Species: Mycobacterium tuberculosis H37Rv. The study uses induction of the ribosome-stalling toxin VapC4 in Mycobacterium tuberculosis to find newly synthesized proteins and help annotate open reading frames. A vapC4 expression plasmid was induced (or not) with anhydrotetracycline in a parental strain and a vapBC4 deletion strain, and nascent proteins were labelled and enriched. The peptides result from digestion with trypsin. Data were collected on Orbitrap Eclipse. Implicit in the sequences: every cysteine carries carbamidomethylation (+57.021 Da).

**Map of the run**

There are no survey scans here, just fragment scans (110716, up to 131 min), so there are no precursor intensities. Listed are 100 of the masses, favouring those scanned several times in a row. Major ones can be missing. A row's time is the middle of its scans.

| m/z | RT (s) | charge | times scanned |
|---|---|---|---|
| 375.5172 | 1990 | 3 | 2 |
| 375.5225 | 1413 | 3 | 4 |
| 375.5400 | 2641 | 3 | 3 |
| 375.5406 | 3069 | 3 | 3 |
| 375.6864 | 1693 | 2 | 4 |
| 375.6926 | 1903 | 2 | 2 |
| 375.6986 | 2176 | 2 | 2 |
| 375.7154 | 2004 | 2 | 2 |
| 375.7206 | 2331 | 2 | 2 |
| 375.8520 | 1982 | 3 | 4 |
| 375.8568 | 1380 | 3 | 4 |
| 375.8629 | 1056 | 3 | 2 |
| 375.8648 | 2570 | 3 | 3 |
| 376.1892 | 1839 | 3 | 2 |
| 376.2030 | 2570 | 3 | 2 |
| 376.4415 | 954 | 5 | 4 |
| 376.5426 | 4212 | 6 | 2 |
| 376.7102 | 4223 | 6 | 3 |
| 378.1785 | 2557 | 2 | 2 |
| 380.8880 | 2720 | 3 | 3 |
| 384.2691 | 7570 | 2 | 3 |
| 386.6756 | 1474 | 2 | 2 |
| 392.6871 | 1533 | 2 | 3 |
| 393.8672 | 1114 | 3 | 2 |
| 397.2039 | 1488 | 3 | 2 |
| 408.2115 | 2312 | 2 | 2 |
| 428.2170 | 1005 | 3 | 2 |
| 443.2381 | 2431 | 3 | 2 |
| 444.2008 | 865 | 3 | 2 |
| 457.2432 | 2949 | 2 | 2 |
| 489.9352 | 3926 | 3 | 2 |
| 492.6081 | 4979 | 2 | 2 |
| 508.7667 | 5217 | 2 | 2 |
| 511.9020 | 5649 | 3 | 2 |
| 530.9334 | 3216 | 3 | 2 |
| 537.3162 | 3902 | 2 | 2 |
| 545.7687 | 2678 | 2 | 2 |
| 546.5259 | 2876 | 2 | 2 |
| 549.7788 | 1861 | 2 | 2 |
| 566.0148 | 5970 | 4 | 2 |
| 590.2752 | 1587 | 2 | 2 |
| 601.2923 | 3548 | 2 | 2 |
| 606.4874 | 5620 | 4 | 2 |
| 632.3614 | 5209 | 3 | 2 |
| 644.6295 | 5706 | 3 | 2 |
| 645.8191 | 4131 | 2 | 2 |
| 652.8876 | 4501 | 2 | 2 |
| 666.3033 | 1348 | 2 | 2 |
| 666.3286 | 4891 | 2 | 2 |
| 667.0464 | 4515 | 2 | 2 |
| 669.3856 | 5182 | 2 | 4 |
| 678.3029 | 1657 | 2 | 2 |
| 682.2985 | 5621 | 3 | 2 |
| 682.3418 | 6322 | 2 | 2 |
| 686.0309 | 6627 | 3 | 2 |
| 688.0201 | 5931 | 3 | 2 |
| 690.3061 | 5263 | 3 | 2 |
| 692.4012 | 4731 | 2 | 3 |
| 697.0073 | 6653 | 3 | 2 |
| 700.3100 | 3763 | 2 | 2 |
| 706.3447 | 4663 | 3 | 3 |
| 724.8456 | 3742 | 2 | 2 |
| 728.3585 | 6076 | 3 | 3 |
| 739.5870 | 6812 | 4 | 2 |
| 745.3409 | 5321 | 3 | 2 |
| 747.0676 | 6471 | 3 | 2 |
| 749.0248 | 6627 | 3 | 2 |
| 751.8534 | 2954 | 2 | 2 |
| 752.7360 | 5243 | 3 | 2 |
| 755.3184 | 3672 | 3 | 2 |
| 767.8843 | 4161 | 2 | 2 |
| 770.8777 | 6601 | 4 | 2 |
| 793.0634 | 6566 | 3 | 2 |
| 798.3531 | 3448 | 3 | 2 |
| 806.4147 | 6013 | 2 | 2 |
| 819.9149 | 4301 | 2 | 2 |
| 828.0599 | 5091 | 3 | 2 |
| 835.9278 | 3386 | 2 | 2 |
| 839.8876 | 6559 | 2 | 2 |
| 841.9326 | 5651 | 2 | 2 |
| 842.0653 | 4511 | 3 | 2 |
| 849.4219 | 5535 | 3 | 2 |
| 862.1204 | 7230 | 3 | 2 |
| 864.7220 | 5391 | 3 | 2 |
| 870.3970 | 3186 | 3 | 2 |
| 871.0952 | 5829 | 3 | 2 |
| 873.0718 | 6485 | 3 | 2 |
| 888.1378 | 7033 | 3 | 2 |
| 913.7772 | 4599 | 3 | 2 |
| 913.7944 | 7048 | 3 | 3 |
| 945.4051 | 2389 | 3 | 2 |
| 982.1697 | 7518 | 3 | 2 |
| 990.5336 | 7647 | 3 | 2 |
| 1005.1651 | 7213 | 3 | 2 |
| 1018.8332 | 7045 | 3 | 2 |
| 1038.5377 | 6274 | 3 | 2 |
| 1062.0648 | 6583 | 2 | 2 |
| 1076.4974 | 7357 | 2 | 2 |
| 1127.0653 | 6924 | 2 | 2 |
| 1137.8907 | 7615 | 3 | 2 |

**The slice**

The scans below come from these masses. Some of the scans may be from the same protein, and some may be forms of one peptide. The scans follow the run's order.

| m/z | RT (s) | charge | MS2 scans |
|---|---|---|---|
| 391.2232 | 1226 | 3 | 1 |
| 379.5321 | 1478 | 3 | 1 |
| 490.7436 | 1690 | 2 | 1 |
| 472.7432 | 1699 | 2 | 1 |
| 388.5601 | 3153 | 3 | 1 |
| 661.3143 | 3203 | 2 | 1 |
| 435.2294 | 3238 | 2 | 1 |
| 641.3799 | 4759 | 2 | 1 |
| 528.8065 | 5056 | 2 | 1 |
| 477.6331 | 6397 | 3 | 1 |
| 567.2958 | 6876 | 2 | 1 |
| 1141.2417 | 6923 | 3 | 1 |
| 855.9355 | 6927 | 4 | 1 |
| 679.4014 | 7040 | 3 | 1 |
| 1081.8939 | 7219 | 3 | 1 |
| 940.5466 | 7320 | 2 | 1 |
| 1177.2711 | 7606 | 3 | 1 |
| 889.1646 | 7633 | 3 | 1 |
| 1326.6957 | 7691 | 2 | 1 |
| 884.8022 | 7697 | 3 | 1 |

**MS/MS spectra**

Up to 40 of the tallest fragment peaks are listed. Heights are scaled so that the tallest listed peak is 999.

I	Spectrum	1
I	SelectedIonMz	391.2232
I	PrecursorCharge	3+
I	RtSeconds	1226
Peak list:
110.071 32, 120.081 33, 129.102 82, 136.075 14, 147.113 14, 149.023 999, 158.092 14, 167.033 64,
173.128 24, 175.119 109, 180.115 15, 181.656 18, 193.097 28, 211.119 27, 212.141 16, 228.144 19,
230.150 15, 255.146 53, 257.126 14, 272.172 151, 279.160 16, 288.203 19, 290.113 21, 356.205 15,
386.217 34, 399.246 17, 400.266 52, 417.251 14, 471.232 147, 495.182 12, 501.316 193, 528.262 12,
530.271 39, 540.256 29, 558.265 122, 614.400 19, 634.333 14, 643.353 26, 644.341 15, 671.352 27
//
Match: ARQDSLTKPR - secure, 99%
Protein: Nicotinate-nucleotide--dimethylbenzimidazole phosphoribosyltransferase (cobT, P9WP85)
Fragment ions:
158.092  y1-NH3
175.119  y1
211.119  b2-NH3
228.144  b2
255.146  y2-NH3
272.172  y2
356.205  b3
400.266  y3
471.232  b4
501.316  y4
530.271  a5
540.256  b5-H2O
558.265  b5
614.400  y5
643.353  a6
671.352  b6

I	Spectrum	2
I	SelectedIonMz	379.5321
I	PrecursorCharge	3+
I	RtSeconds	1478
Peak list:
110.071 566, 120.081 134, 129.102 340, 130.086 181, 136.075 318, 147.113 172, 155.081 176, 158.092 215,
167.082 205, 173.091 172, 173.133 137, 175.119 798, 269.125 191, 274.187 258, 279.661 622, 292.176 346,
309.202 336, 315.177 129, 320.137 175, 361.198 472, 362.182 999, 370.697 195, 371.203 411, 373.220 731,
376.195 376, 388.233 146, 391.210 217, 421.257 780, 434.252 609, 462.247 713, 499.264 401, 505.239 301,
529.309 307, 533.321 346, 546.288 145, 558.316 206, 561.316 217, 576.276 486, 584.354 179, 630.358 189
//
Match: RAYAVAESNR - secure, 99%
Protein: Glutamyl-tRNA reductase (hemA, P9WMP7)
Fragment ions:
136.075  Y immonium
158.092  y1-NH3
175.119  y1
376.195  y3
391.210  b3
434.252  a4
462.247  b4
505.239  y4
533.321  a5
561.316  b5
576.276  y5

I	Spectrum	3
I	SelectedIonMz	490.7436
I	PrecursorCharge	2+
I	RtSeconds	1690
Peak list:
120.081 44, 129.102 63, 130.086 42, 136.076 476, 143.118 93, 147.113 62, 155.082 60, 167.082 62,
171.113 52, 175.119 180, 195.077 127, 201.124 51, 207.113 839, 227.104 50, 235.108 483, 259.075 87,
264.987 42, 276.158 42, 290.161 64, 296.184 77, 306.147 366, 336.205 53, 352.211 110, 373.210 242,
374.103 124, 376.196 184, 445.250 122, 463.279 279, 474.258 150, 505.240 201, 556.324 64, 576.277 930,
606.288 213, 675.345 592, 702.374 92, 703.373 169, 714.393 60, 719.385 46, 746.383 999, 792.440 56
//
Compared with scan 2, the neutral mass is about 156.10 Da lighter. The peaks in common include that scan's y1, y3, y4 and y5. Shifted by that mass: that scan's b3 to 235.108 (b2 here), b4 to 306.147 (b3 here).
Match: AYAVAESNR - secure, 99%
Protein: Glutamyl-tRNA reductase (hemA, P9WMP7)
Fragment ions:
136.076  Y immonium
143.118  int. AV-CO
171.113  int. AV
175.119  y1
207.113  a2
235.108  b2
306.147  b3
376.196  y3
505.240  y4
576.277  y5
675.345  y6
746.383  y7

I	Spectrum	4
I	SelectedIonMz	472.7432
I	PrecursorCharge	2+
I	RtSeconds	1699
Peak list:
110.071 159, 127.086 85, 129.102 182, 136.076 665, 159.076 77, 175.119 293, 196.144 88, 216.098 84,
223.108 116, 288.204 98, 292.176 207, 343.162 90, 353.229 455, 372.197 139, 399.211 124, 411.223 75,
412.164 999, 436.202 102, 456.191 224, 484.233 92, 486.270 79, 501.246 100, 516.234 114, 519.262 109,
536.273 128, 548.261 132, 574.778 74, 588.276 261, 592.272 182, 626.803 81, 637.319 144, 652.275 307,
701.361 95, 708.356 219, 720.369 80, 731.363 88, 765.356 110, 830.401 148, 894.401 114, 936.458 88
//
Match: AAAADVEAAR - uncertain, 50%; or SAGRGGFHR - outside chance, 5%
Protein: Glutamyl-tRNA reductase (hemA, P9WMP7), if the peptide is right
Fragment ions for the first candidate:
175.119  y1
731.363  y7

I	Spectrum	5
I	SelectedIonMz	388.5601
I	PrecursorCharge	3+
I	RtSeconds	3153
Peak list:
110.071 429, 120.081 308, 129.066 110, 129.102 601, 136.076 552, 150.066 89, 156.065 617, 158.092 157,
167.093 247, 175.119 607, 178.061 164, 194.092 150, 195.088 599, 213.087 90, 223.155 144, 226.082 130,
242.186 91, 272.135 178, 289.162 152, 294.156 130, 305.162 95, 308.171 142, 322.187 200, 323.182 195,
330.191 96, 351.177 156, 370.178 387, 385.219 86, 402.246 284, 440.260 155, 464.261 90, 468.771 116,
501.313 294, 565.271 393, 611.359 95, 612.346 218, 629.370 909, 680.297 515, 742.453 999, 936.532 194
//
Match: AGVGHIQVLNR - secure, 99%
Protein: Glutamyl-tRNA reductase (hemA, P9WMP7)
Fragment ions:
110.071  H immonium
129.066  b2
158.092  y1-NH3
167.093  int. GH-CO
175.119  y1
195.088  int. GH
272.135  y2-NH3
289.162  y2
294.156  int. VGH
308.171  int. GHI
351.177  int. GVGH
385.219  y3-NH3
402.246  y3
440.260  y7++
468.771  y8++
501.313  y4
612.346  y5-NH3
629.370  y5
742.453  y6
936.532  y8

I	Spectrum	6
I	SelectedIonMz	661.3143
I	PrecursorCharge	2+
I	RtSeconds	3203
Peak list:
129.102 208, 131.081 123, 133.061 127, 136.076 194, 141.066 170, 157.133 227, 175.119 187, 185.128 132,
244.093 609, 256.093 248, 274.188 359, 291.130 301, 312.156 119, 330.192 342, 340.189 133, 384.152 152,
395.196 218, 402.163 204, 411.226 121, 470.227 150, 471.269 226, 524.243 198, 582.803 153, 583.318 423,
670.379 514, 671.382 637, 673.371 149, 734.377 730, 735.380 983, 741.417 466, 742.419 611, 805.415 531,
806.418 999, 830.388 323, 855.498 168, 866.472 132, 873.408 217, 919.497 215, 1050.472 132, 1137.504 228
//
Match: ALSGYSCPPDVR - secure, 99%
Protein: Phenyloxazoline synthase MbtB (mbtB, P9WQ63)
Fragment ions:
136.076  Y immonium
157.133  a2
175.119  y1
185.128  b2
274.188  y2
583.318  y5
830.388  y7
1050.472  y9
1137.504  y10
Apparently also in the isolation window: GTDQIAPLEM(+15.99)TK/2 at m/z 660.33, with y3 395.196, b4 402.163, y4 524.243, y6 734.377, y7 805.415

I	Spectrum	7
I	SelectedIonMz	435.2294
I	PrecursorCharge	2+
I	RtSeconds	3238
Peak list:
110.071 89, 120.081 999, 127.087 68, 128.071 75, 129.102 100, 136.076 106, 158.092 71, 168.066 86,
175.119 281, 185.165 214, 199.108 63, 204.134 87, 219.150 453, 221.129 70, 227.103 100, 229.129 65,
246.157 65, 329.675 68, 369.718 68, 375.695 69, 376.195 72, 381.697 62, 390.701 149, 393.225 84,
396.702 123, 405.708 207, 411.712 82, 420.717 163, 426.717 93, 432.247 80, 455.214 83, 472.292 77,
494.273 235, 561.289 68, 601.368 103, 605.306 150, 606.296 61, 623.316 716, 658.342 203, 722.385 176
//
Match: FVETFAR - secure, 99%
Protein: L-lysine-epsilon aminotransferase (lat, P9WQ77)
Fragment ions:
120.081  F immonium
158.092  y1-NH3
175.119  y1
219.150  a2
229.129  y2-NH3
246.157  y2
376.195  y3-NH3
393.225  y3
426.717  prec-NH3++
494.273  y4
605.306  y5-H2O
606.296  b5-H2O
623.316  y5
722.385  y6

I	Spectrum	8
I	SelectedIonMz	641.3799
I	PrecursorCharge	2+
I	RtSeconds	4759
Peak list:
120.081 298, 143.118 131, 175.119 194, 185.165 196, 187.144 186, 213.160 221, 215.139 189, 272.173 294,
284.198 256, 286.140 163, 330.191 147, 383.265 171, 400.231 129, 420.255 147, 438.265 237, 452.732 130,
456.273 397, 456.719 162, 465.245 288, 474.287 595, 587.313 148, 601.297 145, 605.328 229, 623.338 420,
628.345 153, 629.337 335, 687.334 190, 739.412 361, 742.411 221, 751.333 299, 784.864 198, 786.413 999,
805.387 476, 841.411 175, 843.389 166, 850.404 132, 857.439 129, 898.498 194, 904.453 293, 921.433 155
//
Match: AVIVLPAGADTVR - probable, 90%
Protein: L-lysine-epsilon aminotransferase (lat, P9WQ77)
Fragment ions:
143.118  a2
175.119  y1
284.198  b3
383.265  b4
601.297  y6-NH3
786.413  y8
Apparently also in the isolation window: HVEVPDQVVAVGDDAM(+15.99)VK/3 at m/z 641.99, with b4 465.245, y7 751.333, b7 805.387, b8 904.453, y9 921.433

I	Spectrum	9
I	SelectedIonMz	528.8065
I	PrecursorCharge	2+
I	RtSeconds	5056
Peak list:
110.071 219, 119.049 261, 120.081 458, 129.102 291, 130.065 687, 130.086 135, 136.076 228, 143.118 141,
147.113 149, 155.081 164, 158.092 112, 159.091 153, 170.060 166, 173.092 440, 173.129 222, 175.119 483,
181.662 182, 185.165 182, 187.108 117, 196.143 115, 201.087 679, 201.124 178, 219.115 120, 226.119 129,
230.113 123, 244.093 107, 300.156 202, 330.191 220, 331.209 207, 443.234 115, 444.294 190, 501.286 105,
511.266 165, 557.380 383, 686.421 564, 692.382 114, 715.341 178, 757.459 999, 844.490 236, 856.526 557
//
Match: AEVAELLGVR - secure, 99%
Protein: Phenyloxazoline synthase MbtB (mbtB, P9WQ63)
Fragment ions:
158.092  y1-NH3
173.092  a2
175.119  y1
201.087  b2
300.156  b3
331.209  y3
444.294  y4
557.380  y5
686.421  y6
757.459  y7
856.526  y8

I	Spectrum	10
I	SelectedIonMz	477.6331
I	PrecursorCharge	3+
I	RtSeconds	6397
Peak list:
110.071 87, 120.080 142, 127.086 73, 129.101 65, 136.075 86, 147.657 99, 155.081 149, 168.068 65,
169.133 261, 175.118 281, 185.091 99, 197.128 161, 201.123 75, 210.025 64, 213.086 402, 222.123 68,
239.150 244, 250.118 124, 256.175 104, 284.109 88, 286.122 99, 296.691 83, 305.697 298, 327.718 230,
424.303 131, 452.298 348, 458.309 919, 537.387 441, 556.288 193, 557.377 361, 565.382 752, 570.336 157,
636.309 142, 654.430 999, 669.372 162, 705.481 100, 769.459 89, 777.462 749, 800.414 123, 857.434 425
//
Match: VRPVLPDPVGLLR - secure, 99%
Protein: Nicotinate-nucleotide--dimethylbenzimidazole phosphoribosyltransferase (cobT, P9WP85)
Fragment ions:
120.080  b2-NH3++
169.133  int. PV-CO
175.118  y1
185.091  int. PD-CO
197.128  int. PV
213.086  int. PD
239.150  b2-NH3
256.175  b2
327.718  y6++
424.303  a4
452.298  b4
458.309  y4
537.387  a5
557.377  y5
565.382  b5
654.430  y6
769.459  y7
777.462  b7

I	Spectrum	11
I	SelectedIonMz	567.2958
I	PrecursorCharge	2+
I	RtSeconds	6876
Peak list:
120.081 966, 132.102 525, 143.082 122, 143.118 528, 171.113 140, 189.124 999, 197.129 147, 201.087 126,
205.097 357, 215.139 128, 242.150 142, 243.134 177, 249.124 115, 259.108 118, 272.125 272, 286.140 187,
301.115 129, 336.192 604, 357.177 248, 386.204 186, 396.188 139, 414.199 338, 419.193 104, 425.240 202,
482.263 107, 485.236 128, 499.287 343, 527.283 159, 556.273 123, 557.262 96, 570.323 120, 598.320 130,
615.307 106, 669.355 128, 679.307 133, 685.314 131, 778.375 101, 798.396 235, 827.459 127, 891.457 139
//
Match: AGIDGIAAEFGL - secure, 99%
Protein: Probable enoyl-CoA hydratase EchA3 (Enoyl hydrase) (Unsaturated acyl-CoA hydratase) (Crotonase) (echA3, I6Y8B5)
Fragment ions:
120.081  F immonium
132.102  y1
143.082  int. AA
171.113  y2-H2O
189.124  y2
201.087  int. AE
205.097  int. FG
242.150  b3
272.125  int. AAE
286.140  int. GID
336.192  y3
357.177  b4
386.204  a5
396.188  b5-H2O
414.199  b5
419.193  int. AAEF
499.287  a6
527.283  b6
570.323  a7
598.320  b7
669.355  b8
798.396  b9

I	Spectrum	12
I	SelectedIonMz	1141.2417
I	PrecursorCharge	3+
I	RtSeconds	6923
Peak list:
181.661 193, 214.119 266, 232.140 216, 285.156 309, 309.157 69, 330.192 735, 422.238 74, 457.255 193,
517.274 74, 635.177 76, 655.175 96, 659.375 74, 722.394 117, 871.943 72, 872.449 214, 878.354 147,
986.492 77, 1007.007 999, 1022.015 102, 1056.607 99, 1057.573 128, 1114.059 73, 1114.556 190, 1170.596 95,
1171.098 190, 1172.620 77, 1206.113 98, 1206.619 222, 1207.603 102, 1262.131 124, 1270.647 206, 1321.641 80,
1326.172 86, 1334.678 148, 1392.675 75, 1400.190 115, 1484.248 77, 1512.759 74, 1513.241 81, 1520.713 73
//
Match: VNALGPAMQQALNAAIDNADRDDVGALVITGN(+0.98)GR - favoured, 80%
Protein: Probable enoyl-CoA hydratase EchA3 (Enoyl hydrase) (Unsaturated acyl-CoA hydratase) (Crotonase) (echA3, I6Y8B5), if the peptide is right
Fragment ions:
214.119  b2
232.140  y2
285.156  b3
722.394  y14++
872.449  y17++
986.492  y19++
1022.015  y20++
1114.556  y22++
1171.098  y23++
1172.620  y12
1206.619  y24++
1262.131  y25-NH3++
1270.647  y25++
1326.172  y26-NH3++
1334.678  y26++
1400.190  y27++
1484.248  y29++
1512.759  y30++

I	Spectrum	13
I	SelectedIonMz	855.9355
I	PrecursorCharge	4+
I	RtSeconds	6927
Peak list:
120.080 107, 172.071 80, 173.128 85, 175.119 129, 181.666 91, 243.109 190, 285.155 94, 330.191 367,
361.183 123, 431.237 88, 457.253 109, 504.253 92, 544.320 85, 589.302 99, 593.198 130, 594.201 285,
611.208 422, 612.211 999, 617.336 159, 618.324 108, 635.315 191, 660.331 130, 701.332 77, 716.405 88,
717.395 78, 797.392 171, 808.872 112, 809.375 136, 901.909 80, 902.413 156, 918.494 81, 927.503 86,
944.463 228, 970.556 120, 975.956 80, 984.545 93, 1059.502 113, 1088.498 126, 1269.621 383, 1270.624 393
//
Match: VNALGPAMQQALNAAIDNADRDDVGALVITGNGR - uncertain, 60%
Protein: Probable enoyl-CoA hydratase EchA3 (Enoyl hydrase) (Unsaturated acyl-CoA hydratase) (Crotonase) (echA3, I6Y8B5), if the peptide is right
Fragment ions:
175.119  y1
285.155  b3
504.253  y5
617.336  y6
716.405  y7
Apparently also in the isolation window: GNAM(+15.99)GPAFWSEMPEVFHALDADR/3 at m/z 855.38, with b2 172.071, b3 243.109, y3 361.183, y6 660.331, y7 797.392, y8 944.463, y11 1269.621

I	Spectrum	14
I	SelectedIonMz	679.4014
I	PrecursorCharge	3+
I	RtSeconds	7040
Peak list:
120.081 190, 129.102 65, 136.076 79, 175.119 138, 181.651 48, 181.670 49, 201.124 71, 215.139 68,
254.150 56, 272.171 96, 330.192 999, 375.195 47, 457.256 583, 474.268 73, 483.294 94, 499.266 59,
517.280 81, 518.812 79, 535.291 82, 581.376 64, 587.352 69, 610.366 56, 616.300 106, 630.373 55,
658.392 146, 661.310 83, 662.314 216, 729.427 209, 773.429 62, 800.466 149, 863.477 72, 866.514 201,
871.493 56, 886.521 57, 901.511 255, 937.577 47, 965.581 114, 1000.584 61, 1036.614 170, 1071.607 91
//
Match: RTPLLLDGVAVTAAALVAER - secure, 99%
Protein: Nicotinate-nucleotide--dimethylbenzimidazole phosphoribosyltransferase (cobT, P9WP85)
Fragment ions:
175.119  y1
375.195  y3
474.268  y4
483.294  b9++
518.812  b10++
581.376  b5
587.352  y5
610.366  b12-NH3++
658.392  y6
729.427  y7
800.466  y8
866.514  b8
901.511  y9
965.581  b9
1000.584  y10
1036.614  b10
1071.607  y11

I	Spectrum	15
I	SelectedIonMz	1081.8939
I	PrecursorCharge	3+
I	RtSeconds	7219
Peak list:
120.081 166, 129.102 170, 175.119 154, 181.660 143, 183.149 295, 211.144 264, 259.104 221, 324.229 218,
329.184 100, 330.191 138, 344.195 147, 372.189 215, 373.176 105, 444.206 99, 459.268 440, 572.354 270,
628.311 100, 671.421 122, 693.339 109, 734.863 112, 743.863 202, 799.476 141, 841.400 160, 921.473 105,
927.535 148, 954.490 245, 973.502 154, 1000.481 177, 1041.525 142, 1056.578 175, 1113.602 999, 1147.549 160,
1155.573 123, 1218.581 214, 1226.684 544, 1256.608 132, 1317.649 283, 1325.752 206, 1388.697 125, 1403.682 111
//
Match: YSEAAVEHLFAVASGLDSAVIGEQQVLGQVR - secure, 99%
Protein: Glutamyl-tRNA reductase (hemA, P9WMP7)
Fragment ions:
120.081  F immonium
175.119  y1
329.184  int. AVAS
444.206  b8++
459.268  y4
572.354  y5
671.421  y6
799.476  y7
927.535  y8
1000.481  b9
1056.578  y9
1113.602  y10
1147.549  b10
1218.581  b11
1226.684  y11
1317.649  b12
1325.752  y12
1388.697  b13

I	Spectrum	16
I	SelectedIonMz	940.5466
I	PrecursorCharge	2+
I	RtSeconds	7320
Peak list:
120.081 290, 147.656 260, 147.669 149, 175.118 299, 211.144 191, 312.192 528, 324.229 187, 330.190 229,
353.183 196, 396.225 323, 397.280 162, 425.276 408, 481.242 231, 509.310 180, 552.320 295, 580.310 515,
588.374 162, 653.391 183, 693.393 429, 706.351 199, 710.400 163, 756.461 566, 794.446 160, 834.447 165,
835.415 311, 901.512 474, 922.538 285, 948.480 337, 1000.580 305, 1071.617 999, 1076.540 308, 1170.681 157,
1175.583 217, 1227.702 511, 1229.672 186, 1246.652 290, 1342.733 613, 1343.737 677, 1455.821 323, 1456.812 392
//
Compared with scan 14, this peptide measures about 156.10 Da lighter. Shared peaks include scan 14's y1, y9, y10 and y11. Moved by the same mass: scan 14's b5 to 425.276 (b4 here).
Match: TPLLLDGVAVTAAALVAER - secure, 99%
Protein: Nicotinate-nucleotide--dimethylbenzimidazole phosphoribosyltransferase (cobT, P9WP85)
Fragment ions:
175.118  y1
312.192  b3
324.229  int. PLL
397.280  a4
425.276  b4
653.391  b6
901.512  y9
1000.580  y10
1071.617  y11
1170.681  y12
1227.702  y13
1342.733  y14
1343.737  y14 13C
1455.821  y15
1456.812  y15 13C

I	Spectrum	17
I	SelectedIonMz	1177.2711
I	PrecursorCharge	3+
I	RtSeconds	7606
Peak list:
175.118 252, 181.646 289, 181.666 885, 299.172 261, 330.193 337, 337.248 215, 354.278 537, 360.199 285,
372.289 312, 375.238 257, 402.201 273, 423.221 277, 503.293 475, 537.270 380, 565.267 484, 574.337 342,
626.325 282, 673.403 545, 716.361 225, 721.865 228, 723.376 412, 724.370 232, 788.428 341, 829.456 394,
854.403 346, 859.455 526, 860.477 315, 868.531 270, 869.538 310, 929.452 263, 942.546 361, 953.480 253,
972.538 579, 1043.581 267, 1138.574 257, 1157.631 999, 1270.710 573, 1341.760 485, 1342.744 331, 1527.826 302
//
Match: SGVSAYPPEVTAQMVANIDAGGAAINALADVAGATVR picked at isotope +2 - probable, 90%
Protein: Nicotinate-nucleotide--dimethylbenzimidazole phosphoribosyltransferase (cobT, P9WP85)
Fragment ions:
175.118  y1
299.172  int. ANI
375.238  y3
402.201  b5
503.293  y5
537.270  a6
565.267  b6
574.337  y6
673.403  y7
788.428  y8
859.455  y9
972.538  y10
1043.581  y11
1157.631  y12
1270.710  y13
1341.760  y14

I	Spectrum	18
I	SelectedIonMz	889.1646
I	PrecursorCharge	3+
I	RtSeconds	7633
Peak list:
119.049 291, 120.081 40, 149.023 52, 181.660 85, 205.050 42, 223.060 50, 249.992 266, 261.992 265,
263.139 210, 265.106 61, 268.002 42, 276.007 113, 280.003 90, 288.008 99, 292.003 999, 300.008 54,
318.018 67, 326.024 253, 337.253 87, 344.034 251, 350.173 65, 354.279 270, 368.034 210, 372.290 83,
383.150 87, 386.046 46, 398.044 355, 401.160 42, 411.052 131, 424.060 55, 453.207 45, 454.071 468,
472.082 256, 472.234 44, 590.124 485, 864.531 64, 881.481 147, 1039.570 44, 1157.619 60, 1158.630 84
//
Match: TGEQVAAVLGILAAGGVYLPIGVDQPR picked at isotope +1 - outside chance, 35%
Protein: Phenyloxazoline synthase MbtB (mbtB, P9WQ63), if the peptide is right
Fragment ions:
881.481  y8
1039.570  b11
1157.619  y10
1158.630  y10 13C

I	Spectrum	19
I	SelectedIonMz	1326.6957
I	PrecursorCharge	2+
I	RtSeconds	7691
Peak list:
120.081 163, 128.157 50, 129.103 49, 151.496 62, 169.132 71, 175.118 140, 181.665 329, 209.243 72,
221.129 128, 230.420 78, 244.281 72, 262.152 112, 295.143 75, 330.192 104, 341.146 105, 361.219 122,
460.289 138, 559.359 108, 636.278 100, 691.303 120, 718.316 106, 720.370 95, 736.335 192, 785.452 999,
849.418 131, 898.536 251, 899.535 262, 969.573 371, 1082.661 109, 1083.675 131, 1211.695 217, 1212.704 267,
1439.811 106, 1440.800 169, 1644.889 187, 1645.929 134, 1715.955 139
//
Match: TFFGETALAAGFIDEIALPEVVVSR - probable, 90%
Protein: Probable enoyl-CoA hydratase EchA3 (Enoyl hydrase) (Unsaturated acyl-CoA hydratase) (Crotonase) (echA3, I6Y8B5)
Fragment ions:
120.081  F immonium
175.118  y1
221.129  a2
262.152  y2
295.143  int. FF
361.219  y3
460.289  y4
559.359  y5
736.335  b7-H2O
785.452  y7
849.418  b8-H2O
898.536  y8
899.535  y8 13C
969.573  y9
1082.661  y10
1211.695  y11
1212.704  y11 13C
1439.811  y13

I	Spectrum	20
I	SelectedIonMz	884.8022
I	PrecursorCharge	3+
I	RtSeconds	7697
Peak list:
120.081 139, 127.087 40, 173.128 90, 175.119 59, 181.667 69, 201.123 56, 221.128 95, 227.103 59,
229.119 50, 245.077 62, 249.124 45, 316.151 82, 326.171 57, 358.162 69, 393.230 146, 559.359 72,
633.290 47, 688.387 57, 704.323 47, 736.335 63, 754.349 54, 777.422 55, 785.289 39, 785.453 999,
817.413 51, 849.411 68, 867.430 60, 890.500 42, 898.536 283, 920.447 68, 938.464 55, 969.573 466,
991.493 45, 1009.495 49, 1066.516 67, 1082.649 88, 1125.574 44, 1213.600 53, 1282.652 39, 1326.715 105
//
Same neutral mass as scan 19, in a different charge state and at about the same time. Recurring here: that scan's y1, y5, y7, y8, y9 and y10.
Match: TFFGETALAAGFIDEIALPEVVVSR - secure, 99%
Protein: Probable enoyl-CoA hydratase EchA3 (Enoyl hydrase) (Unsaturated acyl-CoA hydratase) (Crotonase) (echA3, I6Y8B5)
Fragment ions:
120.081  F immonium
175.119  y1
201.123  int. ID-CO
221.128  a2
227.103  int. PE
229.119  int. ID
245.077  int. DE
249.124  b2
326.171  int. PEV
358.162  int. IDE
393.230  y7++
559.359  y5
688.387  y6
736.335  b7-H2O
754.349  b7
785.453  y7
849.411  b8-H2O
867.430  b8
898.536  y8
920.447  b9-H2O
938.464  b9
969.573  y9
991.493  b10-H2O
1009.495  b10
1066.516  b11
1082.649  y10
1213.600  b12
1326.715  y12

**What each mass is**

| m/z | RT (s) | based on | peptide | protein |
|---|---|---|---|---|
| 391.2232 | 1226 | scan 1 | ARQDSLTKPR | cobT |
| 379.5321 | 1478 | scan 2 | RAYAVAESNR | hemA |
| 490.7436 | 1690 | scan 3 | AYAVAESNR | hemA |
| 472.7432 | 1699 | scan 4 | AAAADVEAAR (uncertain) | hemA, if the peptide is right |
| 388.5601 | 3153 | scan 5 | AGVGHIQVLNR | hemA |
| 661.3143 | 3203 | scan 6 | ALSGYSCPPDVR | mbtB |
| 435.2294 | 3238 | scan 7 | FVETFAR | lat |
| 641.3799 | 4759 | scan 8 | AVIVLPAGADTVR | lat |
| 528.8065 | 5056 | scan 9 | AEVAELLGVR | mbtB |
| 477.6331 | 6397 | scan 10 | VRPVLPDPVGLLR | cobT |
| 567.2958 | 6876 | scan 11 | AGIDGIAAEFGL | echA3 |
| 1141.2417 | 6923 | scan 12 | VNALGPAMQQALNAAIDNADRDDVGALVITGN(+0.98)GR (uncertain) | echA3, if the peptide is right |
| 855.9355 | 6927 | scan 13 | VNALGPAMQQALNAAIDNADRDDVGALVITGNGR (uncertain) | echA3, if the peptide is right |
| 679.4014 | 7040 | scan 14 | RTPLLLDGVAVTAAALVAER | cobT |
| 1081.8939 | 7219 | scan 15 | YSEAAVEHLFAVASGLDSAVIGEQQVLGQVR | hemA |
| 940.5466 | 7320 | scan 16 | TPLLLDGVAVTAAALVAER | cobT |
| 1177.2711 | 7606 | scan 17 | SGVSAYPPEVTAQMVANIDAGGAAINALADVAGATVR picked at isotope +2 | cobT |
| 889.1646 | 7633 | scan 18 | TGEQVAAVLGILAAGGVYLPIGVDQPR picked at isotope +1 (only a guess) | mbtB, if the peptide is right |
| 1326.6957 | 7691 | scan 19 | TFFGETALAAGFIDEIALPEVVVSR | echA3 |
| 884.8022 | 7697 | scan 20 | TFFGETALAAGFIDEIALPEVVVSR | echA3 |

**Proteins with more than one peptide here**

- Scans 1, 10, 14, 16 and 17: 5 peptides of Nicotinate-nucleotide--dimethylbenzimidazole phosphoribosyltransferase (cobT, P9WP85). These scans cover residues 20-29, 71-107, 221-233 and 254-273 of its 361 residues.
- Scans 2, 3, 5 and 15: 4 peptides of Glutamyl-tRNA reductase (hemA, P9WMP7). These scans cover residues 92-132 and 204-214 of its 468 residues. Scan 4 may belong here too.
- Scans 6 and 9: 2 peptides of Phenyloxazoline synthase MbtB (mbtB, P9WQ63). These scans cover residues 13-22 and 1343-1354 of its 1414 residues. Scan 18 may belong here too.
- Scans 7 and 8: 2 peptides of L-lysine-epsilon aminotransferase (lat, P9WQ77). These scans cover residues 106-112 and 410-422 of its 449 residues.
- Scans 11, 19 and 20: 2 peptides of Probable enoyl-CoA hydratase EchA3 (Enoyl hydrase) (Unsaturated acyl-CoA hydratase) (Crotonase) (echA3, I6Y8B5). These scans cover residues 163-187 and 220-231 of its 231 residues. Scans 12 and 13 may belong here too.